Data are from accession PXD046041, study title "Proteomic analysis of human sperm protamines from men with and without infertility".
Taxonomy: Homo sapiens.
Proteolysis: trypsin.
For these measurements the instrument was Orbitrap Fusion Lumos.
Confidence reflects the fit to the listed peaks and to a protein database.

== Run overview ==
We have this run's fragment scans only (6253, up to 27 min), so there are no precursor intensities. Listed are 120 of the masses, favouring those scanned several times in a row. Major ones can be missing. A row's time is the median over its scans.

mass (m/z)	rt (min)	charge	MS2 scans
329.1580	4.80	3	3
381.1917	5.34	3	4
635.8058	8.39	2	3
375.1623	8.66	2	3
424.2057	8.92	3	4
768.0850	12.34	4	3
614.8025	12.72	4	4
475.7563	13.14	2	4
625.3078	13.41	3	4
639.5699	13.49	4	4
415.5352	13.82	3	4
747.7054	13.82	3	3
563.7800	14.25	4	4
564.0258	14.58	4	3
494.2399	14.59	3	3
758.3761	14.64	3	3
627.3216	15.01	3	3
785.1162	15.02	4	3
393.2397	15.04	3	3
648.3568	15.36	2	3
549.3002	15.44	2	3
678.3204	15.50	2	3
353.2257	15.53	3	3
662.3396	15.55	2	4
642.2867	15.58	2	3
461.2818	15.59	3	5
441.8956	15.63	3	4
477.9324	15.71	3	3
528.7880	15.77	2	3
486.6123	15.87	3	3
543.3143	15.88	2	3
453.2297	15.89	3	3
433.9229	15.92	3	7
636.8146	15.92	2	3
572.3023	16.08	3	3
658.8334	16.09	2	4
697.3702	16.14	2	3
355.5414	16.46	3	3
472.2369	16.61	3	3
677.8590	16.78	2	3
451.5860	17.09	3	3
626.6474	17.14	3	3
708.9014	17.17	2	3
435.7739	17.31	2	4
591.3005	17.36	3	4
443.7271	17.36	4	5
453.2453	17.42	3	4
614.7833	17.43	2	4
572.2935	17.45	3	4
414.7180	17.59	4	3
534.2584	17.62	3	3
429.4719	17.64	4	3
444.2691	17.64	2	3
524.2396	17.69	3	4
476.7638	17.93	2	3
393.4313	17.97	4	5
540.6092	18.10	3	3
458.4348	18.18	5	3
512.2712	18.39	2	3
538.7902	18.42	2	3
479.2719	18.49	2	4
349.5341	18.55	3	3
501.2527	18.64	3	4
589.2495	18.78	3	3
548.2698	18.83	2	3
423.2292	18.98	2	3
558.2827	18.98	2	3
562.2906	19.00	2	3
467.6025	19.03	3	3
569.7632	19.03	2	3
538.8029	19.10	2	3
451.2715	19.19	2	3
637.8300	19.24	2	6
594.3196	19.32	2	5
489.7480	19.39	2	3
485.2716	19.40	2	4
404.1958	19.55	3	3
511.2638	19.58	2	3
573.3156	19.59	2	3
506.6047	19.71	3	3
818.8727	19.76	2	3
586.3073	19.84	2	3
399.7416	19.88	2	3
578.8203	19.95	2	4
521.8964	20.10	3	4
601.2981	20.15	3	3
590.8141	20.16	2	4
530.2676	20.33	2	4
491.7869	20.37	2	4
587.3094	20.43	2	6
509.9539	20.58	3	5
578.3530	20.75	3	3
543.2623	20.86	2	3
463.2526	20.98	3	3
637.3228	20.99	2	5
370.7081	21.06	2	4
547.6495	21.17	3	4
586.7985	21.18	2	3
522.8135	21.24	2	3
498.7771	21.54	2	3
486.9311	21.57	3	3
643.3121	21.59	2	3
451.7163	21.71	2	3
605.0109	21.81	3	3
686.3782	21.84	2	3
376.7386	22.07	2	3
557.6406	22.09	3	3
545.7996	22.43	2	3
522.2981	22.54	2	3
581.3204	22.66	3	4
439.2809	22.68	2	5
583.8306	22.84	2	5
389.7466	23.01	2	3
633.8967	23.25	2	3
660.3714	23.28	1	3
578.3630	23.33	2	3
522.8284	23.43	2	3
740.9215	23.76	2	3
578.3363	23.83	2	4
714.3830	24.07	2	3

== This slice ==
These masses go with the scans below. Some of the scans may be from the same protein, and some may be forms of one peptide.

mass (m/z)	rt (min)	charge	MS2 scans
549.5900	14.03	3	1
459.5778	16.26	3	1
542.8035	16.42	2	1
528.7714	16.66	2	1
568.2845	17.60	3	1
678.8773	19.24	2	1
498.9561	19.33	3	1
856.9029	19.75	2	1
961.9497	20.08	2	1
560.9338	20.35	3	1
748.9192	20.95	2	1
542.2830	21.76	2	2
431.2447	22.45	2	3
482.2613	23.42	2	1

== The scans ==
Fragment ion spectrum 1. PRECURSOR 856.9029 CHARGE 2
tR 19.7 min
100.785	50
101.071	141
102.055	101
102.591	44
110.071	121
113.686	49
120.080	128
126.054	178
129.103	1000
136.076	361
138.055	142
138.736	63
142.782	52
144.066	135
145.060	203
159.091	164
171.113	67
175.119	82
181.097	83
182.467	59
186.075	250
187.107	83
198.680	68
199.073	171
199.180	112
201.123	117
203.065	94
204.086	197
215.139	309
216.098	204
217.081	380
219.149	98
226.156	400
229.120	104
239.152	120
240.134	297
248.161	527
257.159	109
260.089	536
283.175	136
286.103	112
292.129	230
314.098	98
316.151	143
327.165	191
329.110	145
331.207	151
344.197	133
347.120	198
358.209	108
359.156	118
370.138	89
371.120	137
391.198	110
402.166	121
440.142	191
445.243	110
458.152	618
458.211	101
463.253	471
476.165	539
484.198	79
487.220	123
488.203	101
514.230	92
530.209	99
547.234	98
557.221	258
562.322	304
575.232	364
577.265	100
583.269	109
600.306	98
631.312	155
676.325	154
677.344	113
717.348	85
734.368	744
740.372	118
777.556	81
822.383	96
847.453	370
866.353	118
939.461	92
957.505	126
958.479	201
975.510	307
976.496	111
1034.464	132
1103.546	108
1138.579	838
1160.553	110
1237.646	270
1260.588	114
Leading candidate: SGDSEVYQLGDVSQKT - 0.99
Peak labels: 248.161 is y_2 | 463.253 is y_4 | 562.322 is y_5 | 677.344 is y_6 | 734.368 is y_7 | 847.453 is y_8 | 975.510 is y_9 | 1138.579 is y_10 | 1237.646 is y_11 | 145.060 is b_2 | 260.089 is b_3 | 347.120 is b_4 | 476.165 is b_5 | 575.232 is b_6 | 866.353 is b_8 | 102.055 is y_1-H2O | 358.209 is y_3-H2O | 445.243 is y_4-H2O | 717.348 is y_7-NH3 | 957.505 is y_9-H2O | 958.479 is y_9-NH3 | 329.110 is b_4-H2O | 458.152 is b_5-H2O | 557.221 is b_6-H2O | 547.234 is a_6 | 171.113 is internal LG | 187.107 is internal VS | 199.073 is internal SE-H2O | 201.123 is internal EV-CO | 203.065 is internal DS | 216.098 is internal SQ | 217.081 is internal SE | 229.120 is internal EV | 292.129 is internal YQ | 316.151 is internal SEV | 359.156 is internal GDVS | 391.198 is internal VYQ | 101.071 is immonium Q | 136.076 is immonium Y

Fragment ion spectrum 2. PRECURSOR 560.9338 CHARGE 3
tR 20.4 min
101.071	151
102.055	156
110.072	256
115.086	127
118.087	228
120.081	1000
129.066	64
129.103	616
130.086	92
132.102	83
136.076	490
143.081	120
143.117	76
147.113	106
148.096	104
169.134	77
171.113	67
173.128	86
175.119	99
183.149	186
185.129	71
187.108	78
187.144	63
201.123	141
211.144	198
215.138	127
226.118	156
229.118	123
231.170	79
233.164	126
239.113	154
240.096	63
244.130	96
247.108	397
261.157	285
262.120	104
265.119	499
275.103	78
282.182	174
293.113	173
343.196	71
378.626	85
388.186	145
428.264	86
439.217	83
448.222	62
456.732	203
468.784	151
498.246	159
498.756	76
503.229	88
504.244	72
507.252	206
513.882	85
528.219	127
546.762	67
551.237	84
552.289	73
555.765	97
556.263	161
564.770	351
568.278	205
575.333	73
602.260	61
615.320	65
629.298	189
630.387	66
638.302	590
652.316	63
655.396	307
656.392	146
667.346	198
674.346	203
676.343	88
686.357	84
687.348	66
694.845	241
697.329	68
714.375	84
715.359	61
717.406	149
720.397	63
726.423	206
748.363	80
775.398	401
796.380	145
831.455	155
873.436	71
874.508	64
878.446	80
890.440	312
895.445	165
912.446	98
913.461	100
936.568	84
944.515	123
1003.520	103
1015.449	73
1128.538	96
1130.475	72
Leading candidate: EYLFDTHTLGNENK - 0.99
Peak labels: 147.113 is y_1 | 261.157 is y_2 | 504.244 is y_4 | 674.346 is y_6 | 775.398 is y_7 | 912.446 is y_8 | 456.732 is y_8^2 | 507.252 is y_9^2 | 1128.538 is y_10 | 564.770 is y_10^2 | 638.302 is y_11^2 | 694.845 is y_12^2 | 293.113 is b_2 | 129.103 is y_1-H2O | 130.086 is y_1-NH3 | 244.130 is y_2-NH3 | 448.222 is y_8-NH3^2 | 498.246 is y_9-H2O^2 | 555.765 is y_10-H2O^2 | 556.263 is y_10-NH3^2 | 629.298 is y_11-H2O^2 | 275.103 is b_2-H2O | 388.186 is b_3-H2O | 102.055 is a_1 | 265.119 is a_2 | 143.117 is internal LG-CO | 171.113 is internal LG | 187.144 is internal TL-CO | 215.138 is internal TL | 239.113 is internal TH | 110.072 is immonium H | 120.081 is immonium F | 136.076 is immonium Y

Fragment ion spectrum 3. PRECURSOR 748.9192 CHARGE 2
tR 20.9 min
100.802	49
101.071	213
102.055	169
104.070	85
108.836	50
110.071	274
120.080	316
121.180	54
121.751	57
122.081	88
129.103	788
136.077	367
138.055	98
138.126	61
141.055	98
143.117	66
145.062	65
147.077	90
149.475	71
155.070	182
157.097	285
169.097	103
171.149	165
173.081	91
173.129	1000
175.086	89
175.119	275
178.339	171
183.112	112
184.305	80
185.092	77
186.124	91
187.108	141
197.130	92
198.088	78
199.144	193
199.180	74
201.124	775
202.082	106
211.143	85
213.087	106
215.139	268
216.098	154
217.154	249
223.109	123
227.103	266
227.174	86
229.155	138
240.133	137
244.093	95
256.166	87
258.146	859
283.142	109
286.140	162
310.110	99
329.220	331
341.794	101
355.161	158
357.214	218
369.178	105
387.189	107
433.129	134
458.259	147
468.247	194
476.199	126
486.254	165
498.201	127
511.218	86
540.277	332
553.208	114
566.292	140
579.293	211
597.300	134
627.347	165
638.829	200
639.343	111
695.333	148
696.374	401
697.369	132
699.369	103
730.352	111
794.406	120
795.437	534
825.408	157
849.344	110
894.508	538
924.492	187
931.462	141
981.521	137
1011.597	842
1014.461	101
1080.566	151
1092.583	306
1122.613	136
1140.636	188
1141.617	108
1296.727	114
Leading candidate: TVGVEPAADGKGVVVV - 0.65
Peak labels: 217.154 is y_2 | 1011.597 is y_11 | 1140.636 is y_12 | 1296.727 is y_14 | 201.124 is b_2 | 258.146 is b_3 | 357.214 is b_4 | 486.254 is b_5 | 199.144 is y_2-H2O | 1122.613 is y_12-H2O | 183.112 is b_2-H2O | 240.133 is b_3-H2O | 468.247 is b_5-H2O | 173.129 is a_2 | 329.220 is a_4 | 458.259 is a_5 | 244.093 is internal ADG | 256.166 is internal VGV | 286.140 is internal GVE | 355.161 is internal PAAD | 369.178 is internal EPAA | 540.277 is internal PAADGK | 102.055 is immonium E

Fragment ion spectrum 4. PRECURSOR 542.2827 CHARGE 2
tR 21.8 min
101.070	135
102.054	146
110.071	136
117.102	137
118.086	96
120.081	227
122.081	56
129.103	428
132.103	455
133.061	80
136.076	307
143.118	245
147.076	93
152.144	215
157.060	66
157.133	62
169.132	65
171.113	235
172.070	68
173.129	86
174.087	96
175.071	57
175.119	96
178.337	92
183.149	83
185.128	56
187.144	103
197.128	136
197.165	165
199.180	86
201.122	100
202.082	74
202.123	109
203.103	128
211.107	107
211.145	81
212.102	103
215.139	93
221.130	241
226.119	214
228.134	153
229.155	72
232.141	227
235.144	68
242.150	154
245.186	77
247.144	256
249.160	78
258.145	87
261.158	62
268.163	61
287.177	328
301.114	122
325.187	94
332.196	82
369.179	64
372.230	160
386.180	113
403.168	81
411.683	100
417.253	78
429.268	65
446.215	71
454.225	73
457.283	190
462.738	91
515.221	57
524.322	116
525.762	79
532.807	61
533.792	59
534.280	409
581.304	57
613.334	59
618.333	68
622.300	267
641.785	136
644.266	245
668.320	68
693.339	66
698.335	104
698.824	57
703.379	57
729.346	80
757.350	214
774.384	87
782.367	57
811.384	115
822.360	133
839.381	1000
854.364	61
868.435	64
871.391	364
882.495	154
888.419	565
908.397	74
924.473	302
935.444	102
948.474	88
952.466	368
Leading candidate: NSFRYNGLI - 0.95
Peak labels: 132.103 is y_1 | 245.186 is y_2 | 882.495 is y_7 | 202.082 is b_2 | 668.320 is b_5 | 782.367 is b_6 | 839.381 is b_7 | 952.466 is b_8 | 822.360 is b_7-NH3 | 411.683 is b_7-NH3^2 | 935.444 is b_8-NH3 | 174.087 is a_2 | 811.384 is a_7 | 924.473 is a_8 | 120.081 is immonium F | 136.076 is immonium Y

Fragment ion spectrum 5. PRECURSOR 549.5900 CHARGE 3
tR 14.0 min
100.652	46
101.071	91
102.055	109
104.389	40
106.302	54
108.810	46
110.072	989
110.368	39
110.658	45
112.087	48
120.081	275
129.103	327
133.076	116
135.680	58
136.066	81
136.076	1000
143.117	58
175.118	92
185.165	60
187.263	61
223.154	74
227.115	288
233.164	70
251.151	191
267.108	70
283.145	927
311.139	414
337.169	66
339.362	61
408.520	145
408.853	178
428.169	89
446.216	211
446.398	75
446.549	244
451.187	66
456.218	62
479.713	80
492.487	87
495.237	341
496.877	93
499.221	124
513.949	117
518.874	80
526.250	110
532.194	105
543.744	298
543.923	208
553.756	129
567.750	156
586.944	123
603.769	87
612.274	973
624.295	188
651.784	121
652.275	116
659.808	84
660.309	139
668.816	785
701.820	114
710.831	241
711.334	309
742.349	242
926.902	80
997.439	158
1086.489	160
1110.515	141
Leading candidate: YFLHQSREETEHA - 0.99
Peak labels: 227.115 is y_2 | 479.713 is y_8^2 | 1086.489 is y_9 | 543.744 is y_9^2 | 612.274 is y_10^2 | 408.520 is y_10^3 | 668.816 is y_11^2 | 446.216 is y_11^3 | 742.349 is y_12^2 | 495.237 is y_12^3 | 311.139 is b_2 | 710.831 is b_11^2 | 603.769 is y_10-NH3^2 | 659.808 is y_11-H2O^2 | 660.309 is y_11-NH3^2 | 701.820 is b_11-H2O^2 | 283.145 is a_2 | 543.923 is precursor-NH3^3 | 223.154 is internal LH-CO | 251.151 is internal LH | 267.108 is internal EH | 101.071 is immonium Q | 102.055 is immonium E | 110.072 is immonium H | 112.087 is immonium R-NH3 | 120.081 is immonium F | 136.076 is immonium Y | 408.853 is y_10^3 iso1 | 446.549 is y_11^3 iso1 | 711.334 is b_11^2 iso1

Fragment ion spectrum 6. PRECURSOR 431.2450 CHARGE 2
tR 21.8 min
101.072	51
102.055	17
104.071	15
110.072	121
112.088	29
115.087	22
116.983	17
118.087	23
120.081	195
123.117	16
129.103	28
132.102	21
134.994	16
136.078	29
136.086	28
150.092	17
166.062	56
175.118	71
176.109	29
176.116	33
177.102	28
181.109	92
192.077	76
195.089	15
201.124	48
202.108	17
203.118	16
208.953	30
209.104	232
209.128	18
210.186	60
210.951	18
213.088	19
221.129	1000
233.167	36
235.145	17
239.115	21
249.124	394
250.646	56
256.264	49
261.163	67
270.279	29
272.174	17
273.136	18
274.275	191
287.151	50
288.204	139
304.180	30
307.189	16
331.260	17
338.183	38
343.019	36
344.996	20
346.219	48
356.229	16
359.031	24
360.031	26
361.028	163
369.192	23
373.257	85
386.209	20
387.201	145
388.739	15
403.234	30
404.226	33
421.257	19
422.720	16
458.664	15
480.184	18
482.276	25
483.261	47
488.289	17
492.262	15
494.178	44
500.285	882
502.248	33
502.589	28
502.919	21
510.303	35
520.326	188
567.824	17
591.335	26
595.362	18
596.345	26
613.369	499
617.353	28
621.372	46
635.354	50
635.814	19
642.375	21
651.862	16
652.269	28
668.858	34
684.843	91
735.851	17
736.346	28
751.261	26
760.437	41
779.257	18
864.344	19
Leading candidate: TFLPDRL - 0.99
Peak labels: 132.102 is y_1 | 288.204 is y_2 | 403.234 is y_3 | 500.285 is y_4 | 250.646 is y_4^2 | 613.369 is y_5 | 307.189 is y_5^2 | 760.437 is y_6 | 249.124 is b_2 | 386.209 is y_3-NH3 | 482.276 is y_4-H2O | 483.261 is y_4-NH3 | 595.362 is y_5-H2O | 596.345 is y_5-NH3 | 221.129 is a_2 | 213.088 is internal PD | 233.167 is internal FL-CO | 261.163 is internal FL | 369.192 is internal PDR | 112.088 is immonium R-NH3 | 120.081 is immonium F

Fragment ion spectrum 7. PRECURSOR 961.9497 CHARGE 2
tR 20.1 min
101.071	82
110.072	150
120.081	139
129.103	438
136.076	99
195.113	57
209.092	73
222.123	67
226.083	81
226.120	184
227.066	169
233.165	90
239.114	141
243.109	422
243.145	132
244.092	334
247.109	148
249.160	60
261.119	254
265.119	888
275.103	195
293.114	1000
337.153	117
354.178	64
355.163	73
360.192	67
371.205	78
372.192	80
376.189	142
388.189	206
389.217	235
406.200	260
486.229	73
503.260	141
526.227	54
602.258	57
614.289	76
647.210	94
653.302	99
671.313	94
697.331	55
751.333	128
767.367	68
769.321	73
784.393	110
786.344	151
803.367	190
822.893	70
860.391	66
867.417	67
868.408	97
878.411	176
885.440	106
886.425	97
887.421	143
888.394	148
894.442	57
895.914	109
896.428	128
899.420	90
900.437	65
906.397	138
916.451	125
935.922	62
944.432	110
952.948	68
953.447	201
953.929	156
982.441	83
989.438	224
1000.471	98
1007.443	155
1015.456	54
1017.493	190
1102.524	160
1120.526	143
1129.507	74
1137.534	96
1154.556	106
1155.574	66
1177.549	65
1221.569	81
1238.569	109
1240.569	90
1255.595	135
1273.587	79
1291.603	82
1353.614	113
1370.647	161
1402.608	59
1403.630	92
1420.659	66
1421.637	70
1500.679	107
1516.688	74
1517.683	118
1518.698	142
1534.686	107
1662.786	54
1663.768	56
Relative to scan 2, this peptide measures about 242.11 Da heavier. The peaks in common include that scan's b_2. Shifted by that mass: scan 2's y_1 to 389.217 (y_3 here), y_2 to 503.260 (y_4 here), y_6 to 916.451 (y_8 here), y_7 to 1017.493 (y_9 here), y_8 to 1154.556 (y_10 here).
Leading candidate: EYLFDTHTLGNENKQN - 0.99
Peak labels: 261.119 is y_2 | 389.217 is y_3 | 503.260 is y_4 | 803.367 is y_7 | 916.451 is y_8 | 1017.493 is y_9 | 1154.556 is y_10 | 1255.595 is y_11 | 1370.647 is y_12 | 1517.683 is y_13 | 293.114 is b_2 | 406.200 is b_3 | 906.397 is b_7 | 1007.443 is b_8 | 1120.526 is b_9 | 1177.549 is b_10 | 1291.603 is b_11 | 1420.659 is b_12 | 1534.686 is b_13 | 1662.786 is b_14 | 895.914 is b_15^2 | 243.109 is y_2-H2O | 244.092 is y_2-NH3 | 371.205 is y_3-H2O | 372.192 is y_3-NH3 | 486.229 is y_4-NH3 | 614.289 is y_5-H2O | 786.344 is y_7-NH3 | 899.420 is y_8-NH3 | 1000.471 is y_9-NH3 | 1137.534 is y_10-NH3 | 1238.569 is y_11-NH3 | 1353.614 is y_12-NH3 | 1500.679 is y_13-NH3 | 275.103 is b_2-H2O | 388.189 is b_3-H2O | 751.333 is b_6-H2O | 888.394 is b_7-H2O | 989.438 is b_8-H2O | 1102.524 is b_9-H2O | 1273.587 is b_11-H2O | 1402.608 is b_12-H2O | 1403.630 is b_12-NH3 | 1516.688 is b_13-H2O | 822.893 is b_14-H2O^2 | 887.421 is b_15-NH3^2 | 265.119 is a_2 | 878.411 is a_7 | 952.948 is precursor-H2O^2 | 953.447 is precursor-NH3^2 | 239.114 is internal TH | 243.145 is internal NK | 376.189 is internal LFD | 101.071 is immonium Q | 110.072 is immonium H | 120.081 is immonium F | 136.076 is immonium Y | 1518.698 is y_13 iso1

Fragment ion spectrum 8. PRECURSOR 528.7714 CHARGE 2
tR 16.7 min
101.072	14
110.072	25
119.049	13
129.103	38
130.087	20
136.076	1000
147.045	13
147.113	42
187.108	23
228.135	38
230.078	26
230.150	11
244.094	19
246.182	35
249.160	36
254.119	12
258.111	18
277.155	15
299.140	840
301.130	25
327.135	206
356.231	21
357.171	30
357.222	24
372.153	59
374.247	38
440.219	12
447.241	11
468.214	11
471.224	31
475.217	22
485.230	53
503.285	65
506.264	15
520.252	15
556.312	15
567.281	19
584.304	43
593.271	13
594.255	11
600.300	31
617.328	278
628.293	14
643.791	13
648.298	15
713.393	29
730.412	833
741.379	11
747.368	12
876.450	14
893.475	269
Leading candidate: YYLNEQVK - 0.99
Peak labels: 147.113 is y_1 | 246.182 is y_2 | 503.285 is y_4 | 617.328 is y_5 | 730.412 is y_6 | 893.475 is y_7 | 447.241 is y_7^2 | 327.135 is b_2 | 440.219 is b_3 | 129.103 is y_1-H2O | 130.087 is y_1-NH3 | 356.231 is y_3-H2O | 600.300 is y_5-NH3 | 876.450 is y_7-NH3 | 299.140 is a_2 | 228.135 is internal LN | 244.094 is internal NE | 249.160 is internal YL-CO | 258.111 is internal EQ | 277.155 is internal YL | 372.153 is internal NEQ | 471.224 is internal NEQV | 101.072 is immonium Q | 136.076 is immonium Y

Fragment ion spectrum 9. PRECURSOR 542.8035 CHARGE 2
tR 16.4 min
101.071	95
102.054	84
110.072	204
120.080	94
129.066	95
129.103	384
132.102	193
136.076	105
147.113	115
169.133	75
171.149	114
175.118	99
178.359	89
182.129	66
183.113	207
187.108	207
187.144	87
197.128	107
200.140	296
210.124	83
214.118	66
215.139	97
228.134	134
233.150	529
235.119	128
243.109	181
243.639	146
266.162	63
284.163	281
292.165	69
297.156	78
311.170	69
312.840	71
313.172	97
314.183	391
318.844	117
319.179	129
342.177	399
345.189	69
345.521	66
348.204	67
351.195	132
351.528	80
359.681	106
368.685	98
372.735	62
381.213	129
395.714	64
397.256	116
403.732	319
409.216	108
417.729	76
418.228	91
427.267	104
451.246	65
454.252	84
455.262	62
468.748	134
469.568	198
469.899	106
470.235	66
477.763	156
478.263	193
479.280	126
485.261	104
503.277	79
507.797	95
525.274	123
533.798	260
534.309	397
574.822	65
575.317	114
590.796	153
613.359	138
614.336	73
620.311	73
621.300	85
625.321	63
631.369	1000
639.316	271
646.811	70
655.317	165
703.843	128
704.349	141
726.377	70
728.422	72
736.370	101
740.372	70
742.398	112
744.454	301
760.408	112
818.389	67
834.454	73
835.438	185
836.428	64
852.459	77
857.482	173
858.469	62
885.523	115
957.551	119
Leading candidate: QVEGKNPVTI - 0.50
Peak labels: 132.102 is y_1 | 233.150 is y_2 | 728.422 is y_7 | 857.482 is y_8 | 228.134 is b_2 | 852.459 is b_8 | 215.139 is y_2-H2O | 210.124 is b_2-H2O | 525.274 is b_5-NH3 | 639.316 is b_6-NH3 | 736.370 is b_7-NH3 | 368.685 is b_7-NH3^2 | 834.454 is b_8-H2O | 835.438 is b_8-NH3 | 417.729 is b_8-H2O^2 | 468.748 is b_9-NH3^2 | 101.071 is a_1 | 200.140 is a_2 | 533.798 is precursor-H2O^2 | 311.170 is internal NPV | 102.054 is immonium E

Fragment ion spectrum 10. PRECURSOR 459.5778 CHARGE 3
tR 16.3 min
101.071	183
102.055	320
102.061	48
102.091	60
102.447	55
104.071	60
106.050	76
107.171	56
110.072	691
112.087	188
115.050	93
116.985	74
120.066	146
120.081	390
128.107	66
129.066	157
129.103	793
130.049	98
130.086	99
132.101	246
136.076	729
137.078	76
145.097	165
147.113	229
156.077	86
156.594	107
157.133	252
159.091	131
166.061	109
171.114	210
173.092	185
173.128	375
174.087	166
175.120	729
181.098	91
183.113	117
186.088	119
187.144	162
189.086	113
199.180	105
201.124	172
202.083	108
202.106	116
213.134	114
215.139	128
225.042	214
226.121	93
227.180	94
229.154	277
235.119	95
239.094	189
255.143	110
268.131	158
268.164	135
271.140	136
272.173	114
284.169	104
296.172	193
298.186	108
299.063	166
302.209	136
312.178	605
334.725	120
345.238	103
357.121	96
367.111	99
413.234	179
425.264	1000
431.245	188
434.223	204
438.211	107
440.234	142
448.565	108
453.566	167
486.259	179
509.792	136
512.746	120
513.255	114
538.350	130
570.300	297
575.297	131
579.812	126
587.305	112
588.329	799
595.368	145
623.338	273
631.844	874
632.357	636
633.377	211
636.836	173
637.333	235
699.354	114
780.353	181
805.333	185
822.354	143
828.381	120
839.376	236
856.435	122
Relative to scan 4, this peptide measures about 293.16 Da heavier. The peaks in common include scan 4's b_2 and b_7. Moved by the same mass: that scan's y_1 to 425.264 (y_3 here), y_2 to 538.350 (y_4 here).
Leading candidate: NSFRYNGLIHR - 0.99
Peak labels: 175.120 is y_1 | 312.178 is y_2 | 156.594 is y_2^2 | 425.264 is y_3 | 213.134 is y_3^2 | 538.350 is y_4 | 595.368 is y_5 | 298.186 is y_5^2 | 588.329 is y_9^2 | 631.844 is y_10^2 | 202.083 is b_2 | 839.376 is b_7 | 579.812 is y_9-NH3^2 | 623.338 is y_10-NH3^2 | 822.354 is b_7-NH3 | 174.087 is a_2 | 110.072 is immonium H | 112.087 is immonium R-NH3 | 120.081 is immonium F | 136.076 is immonium Y | 137.078 is immonium Y iso1

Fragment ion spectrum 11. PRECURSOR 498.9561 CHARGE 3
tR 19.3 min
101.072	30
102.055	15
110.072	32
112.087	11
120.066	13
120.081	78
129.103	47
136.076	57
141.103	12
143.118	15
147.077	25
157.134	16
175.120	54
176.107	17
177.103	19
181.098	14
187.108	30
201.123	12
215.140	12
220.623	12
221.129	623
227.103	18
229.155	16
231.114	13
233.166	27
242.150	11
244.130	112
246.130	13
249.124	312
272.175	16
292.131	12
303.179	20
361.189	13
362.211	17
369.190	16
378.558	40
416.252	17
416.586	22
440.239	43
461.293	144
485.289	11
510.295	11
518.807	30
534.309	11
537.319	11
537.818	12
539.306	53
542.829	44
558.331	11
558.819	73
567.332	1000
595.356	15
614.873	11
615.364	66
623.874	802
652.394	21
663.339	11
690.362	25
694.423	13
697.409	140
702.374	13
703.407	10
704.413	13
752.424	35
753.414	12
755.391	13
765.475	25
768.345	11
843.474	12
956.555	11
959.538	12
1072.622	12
Compared with scan 6, the neutral mass is about 633.37 Da heavier. The peaks in common include that scan's b_2. Moved by the same mass, divided by the ion's charge: that scan's y_1 to 765.475 (y_6 here), y_4^2 to 567.332 (y_9^2 here), y_5^2 to 623.874 (y_10^2 here).
Leading candidate: TFLPDRLIVHQR - 0.99
Peak labels: 175.120 is y_1 | 303.179 is y_2 | 440.239 is y_3 | 220.623 is y_3^2 | 539.306 is y_4 | 652.394 is y_5 | 765.475 is y_6 | 461.293 is y_7^2 | 518.807 is y_8^2 | 567.332 is y_9^2 | 378.558 is y_9^3 | 623.874 is y_10^2 | 416.252 is y_10^3 | 697.409 is y_11^2 | 249.124 is b_2 | 362.211 is b_3 | 843.474 is b_7 | 956.555 is b_8 | 510.295 is y_8-NH3^2 | 558.331 is y_9-H2O^2 | 558.819 is y_9-NH3^2 | 614.873 is y_10-H2O^2 | 615.364 is y_10-NH3^2 | 231.114 is b_2-H2O | 221.129 is a_2 | 369.190 is internal PDR | 595.356 is internal PDRLI | 694.423 is internal PDRLIV | 101.072 is immonium Q | 110.072 is immonium H | 112.087 is immonium R-NH3 | 120.081 is immonium F | 416.586 is y_10^3 iso1

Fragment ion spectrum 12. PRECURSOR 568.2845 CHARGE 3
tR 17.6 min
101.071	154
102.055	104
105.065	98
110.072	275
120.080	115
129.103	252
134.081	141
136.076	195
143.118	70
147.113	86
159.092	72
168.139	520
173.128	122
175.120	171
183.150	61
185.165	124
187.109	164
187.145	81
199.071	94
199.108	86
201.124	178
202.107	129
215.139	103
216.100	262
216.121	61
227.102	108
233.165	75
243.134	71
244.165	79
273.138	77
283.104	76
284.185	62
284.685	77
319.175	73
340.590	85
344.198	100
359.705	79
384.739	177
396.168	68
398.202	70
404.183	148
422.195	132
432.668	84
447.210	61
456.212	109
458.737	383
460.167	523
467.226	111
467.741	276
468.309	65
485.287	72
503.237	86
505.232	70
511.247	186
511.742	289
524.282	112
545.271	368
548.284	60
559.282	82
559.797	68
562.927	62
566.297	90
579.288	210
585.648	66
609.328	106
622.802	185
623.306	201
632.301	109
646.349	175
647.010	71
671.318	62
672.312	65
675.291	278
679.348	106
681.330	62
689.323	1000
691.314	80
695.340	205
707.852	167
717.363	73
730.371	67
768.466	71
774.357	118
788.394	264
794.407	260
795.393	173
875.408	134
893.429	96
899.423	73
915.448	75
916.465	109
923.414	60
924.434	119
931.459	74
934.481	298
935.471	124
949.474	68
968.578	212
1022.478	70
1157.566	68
Leading candidate: SQSLSIGNQVGSPESGR - 0.99
Peak labels: 175.120 is y_1 | 319.175 is y_3 | 545.271 is y_5 | 273.138 is y_5^2 | 632.301 is y_6 | 689.323 is y_7 | 788.394 is y_8 | 916.465 is y_9 | 458.737 is y_9^2 | 216.100 is b_2 | 915.448 is b_9 | 671.318 is y_7-H2O | 899.423 is y_9-NH3 | 199.071 is b_2-NH3 | 398.202 is b_4-H2O | 101.071 is immonium Q | 102.055 is immonium E

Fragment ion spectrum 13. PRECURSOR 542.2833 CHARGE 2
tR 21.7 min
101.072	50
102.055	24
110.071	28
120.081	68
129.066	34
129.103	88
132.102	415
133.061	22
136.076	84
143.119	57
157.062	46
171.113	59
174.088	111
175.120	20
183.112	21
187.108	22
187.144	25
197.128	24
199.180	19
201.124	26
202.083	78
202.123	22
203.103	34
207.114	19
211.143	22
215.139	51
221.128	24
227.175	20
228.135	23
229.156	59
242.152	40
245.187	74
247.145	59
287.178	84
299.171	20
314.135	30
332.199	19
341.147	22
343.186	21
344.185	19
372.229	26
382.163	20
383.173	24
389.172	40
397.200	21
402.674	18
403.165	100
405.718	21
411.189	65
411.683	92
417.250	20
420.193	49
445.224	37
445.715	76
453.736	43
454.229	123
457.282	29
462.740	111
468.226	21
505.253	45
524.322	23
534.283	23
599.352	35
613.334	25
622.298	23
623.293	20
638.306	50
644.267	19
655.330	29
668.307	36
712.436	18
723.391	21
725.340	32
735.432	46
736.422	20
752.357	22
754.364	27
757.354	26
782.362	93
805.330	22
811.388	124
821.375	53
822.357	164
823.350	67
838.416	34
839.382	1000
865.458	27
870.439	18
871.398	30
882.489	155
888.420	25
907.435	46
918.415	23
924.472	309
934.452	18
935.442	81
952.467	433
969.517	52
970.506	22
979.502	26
The same precursor as scan 4 and at about the same time. Shared peaks include that scan's b_2, b_6, b_7, b_8, y_1, y_2 and y_7.
Leading candidate: NSFRYNGLI - 0.99
Peak labels: 132.102 is y_1 | 245.187 is y_2 | 882.489 is y_7 | 969.517 is y_8 | 202.083 is b_2 | 505.253 is b_4 | 782.362 is b_6 | 839.382 is b_7 | 420.193 is b_7^2 | 952.467 is b_8 | 227.175 is y_2-H2O | 865.458 is y_7-NH3 | 383.173 is b_6-NH3^2 | 821.375 is b_7-H2O | 822.357 is b_7-NH3 | 411.189 is b_7-H2O^2 | 411.683 is b_7-NH3^2 | 934.452 is b_8-H2O | 935.442 is b_8-NH3 | 468.226 is b_8-NH3^2 | 174.088 is a_2 | 754.364 is a_6 | 811.388 is a_7 | 924.472 is a_8 | 143.119 is internal GL-CO | 171.113 is internal GL | 120.081 is immonium F | 136.076 is immonium Y

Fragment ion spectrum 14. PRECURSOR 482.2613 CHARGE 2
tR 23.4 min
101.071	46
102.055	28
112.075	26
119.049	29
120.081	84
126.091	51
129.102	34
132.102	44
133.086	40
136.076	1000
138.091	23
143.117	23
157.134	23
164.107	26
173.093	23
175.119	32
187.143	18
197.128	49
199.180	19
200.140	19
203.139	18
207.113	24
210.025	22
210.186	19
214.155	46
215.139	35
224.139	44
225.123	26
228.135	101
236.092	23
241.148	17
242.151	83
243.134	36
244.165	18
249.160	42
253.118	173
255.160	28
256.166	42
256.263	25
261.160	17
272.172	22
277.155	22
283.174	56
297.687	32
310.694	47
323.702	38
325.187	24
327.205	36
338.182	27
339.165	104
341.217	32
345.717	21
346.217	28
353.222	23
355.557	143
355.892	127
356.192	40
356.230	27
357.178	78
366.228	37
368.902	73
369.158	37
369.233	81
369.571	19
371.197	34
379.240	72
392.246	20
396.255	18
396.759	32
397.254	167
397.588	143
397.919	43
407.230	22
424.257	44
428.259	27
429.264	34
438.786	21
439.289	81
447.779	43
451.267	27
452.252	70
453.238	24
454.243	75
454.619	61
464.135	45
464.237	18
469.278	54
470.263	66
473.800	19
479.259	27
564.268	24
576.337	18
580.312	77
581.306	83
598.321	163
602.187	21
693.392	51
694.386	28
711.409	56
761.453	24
Leading candidate: QINLELYA - 0.98
Peak labels: 253.118 is y_2 | 242.151 is b_2 | 356.192 is b_3 | 469.278 is b_4 | 598.321 is b_5 | 711.409 is b_6 | 224.139 is b_2-H2O | 225.123 is b_2-NH3 | 338.182 is b_3-H2O | 339.165 is b_3-NH3 | 451.267 is b_4-H2O | 452.252 is b_4-NH3 | 580.312 is b_5-H2O | 693.392 is b_6-H2O | 694.386 is b_6-NH3 | 101.071 is a_1 | 214.155 is a_2 | 341.217 is internal INL | 357.178 is internal NLE | 470.263 is internal INLE | 102.055 is immonium E | 136.076 is immonium Y

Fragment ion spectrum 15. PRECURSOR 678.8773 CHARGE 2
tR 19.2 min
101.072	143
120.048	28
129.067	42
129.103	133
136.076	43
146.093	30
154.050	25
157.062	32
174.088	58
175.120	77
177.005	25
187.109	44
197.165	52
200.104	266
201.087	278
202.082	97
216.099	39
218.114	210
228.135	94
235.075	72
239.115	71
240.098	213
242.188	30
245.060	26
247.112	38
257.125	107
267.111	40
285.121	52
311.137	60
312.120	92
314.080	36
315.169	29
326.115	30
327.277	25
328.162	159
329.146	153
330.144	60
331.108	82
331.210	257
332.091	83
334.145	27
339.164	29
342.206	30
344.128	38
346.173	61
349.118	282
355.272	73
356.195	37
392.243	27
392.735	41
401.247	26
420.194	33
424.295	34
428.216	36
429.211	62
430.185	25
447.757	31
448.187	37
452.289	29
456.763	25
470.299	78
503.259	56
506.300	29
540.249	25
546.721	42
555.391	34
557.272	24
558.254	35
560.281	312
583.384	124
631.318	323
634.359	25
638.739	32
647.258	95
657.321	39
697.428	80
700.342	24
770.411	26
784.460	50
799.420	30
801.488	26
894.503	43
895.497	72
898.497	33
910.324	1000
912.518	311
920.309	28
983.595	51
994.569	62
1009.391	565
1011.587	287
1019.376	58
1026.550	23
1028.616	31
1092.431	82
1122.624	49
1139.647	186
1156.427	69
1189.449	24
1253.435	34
Leading candidate: KILDINSQVQQA - 0.99
Peak labels: 218.114 is y_2 | 346.173 is y_3 | 242.188 is b_2 | 355.272 is b_3 | 470.299 is b_4 | 583.384 is b_5 | 697.428 is b_6 | 784.460 is b_7 | 392.735 is b_7^2 | 912.518 is b_8 | 456.763 is b_8^2 | 1011.587 is b_9 | 506.300 is b_9^2 | 1139.647 is b_10 | 634.359 is b_11^2 | 200.104 is y_2-H2O | 201.087 is y_2-NH3 | 328.162 is y_3-H2O | 329.146 is y_3-NH3 | 428.216 is y_4-NH3 | 452.289 is b_4-H2O | 894.503 is b_8-H2O | 895.497 is b_8-NH3 | 447.757 is b_8-H2O^2 | 994.569 is b_9-NH3 | 1122.624 is b_10-NH3 | 327.277 is a_3 | 555.391 is a_5 | 983.595 is a_9 | 315.169 is internal INS | 330.144 is internal NSQ | 342.206 is internal ILD | 356.195 is internal QVQ | 429.211 is internal NSQV | 101.072 is immonium Q

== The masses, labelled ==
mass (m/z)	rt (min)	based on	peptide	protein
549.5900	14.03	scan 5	YFLHQSREETEHA	FTMT
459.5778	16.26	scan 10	NSFRYNGLIHR	RPL28
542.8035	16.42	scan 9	QVEGKNPVTI (only a guess)	SSBP1, if the peptide is right
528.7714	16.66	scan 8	YYLNEQVK	FTMT
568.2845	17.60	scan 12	SQSLSIGNQVGSPESGR	ACRBP
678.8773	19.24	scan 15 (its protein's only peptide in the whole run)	KILDINSQVQQA	SPESP1 (rests on one peptide)
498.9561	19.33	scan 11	TFLPDRLIVHQR	ZNF475
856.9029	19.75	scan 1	SGDSEVYQLGDVSQKT	SSBP1
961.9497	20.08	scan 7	EYLFDTHTLGNENKQN	FTMT
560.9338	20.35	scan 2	EYLFDTHTLGNENK	FTMT
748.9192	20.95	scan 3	TVGVEPAADGKGVVVV (uncertain)	RPL28, if the peptide is right
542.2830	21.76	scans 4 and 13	NSFRYNGLI	RPL28
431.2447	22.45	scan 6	TFLPDRL	ZNF475
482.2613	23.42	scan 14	QINLELYA	FTMT (or a close relative)

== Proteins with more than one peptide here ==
- Scans 2, 5, 7, 8 and 14: 5 peptides of Ferritin, mitochondrial (FTMT, Q8N4E7). These scans cover residues 83-90, 114-126, 196-203 and 227-242 of its 242 residues. 1 of the peptides could also come from a close relative.
- Scans 4, 10 and 13: 2 peptides of Large ribosomal subunit protein eL28 (RPL28, P46779). These scans cover residues 36-46 of its 137 residues. Scan 3 may belong here too.
- Scans 6 and 11: 2 peptides of Zinc finger protein 475 (ZNF475, A0A1B0GTH9). These scans cover residues 89-100 of its 108 residues.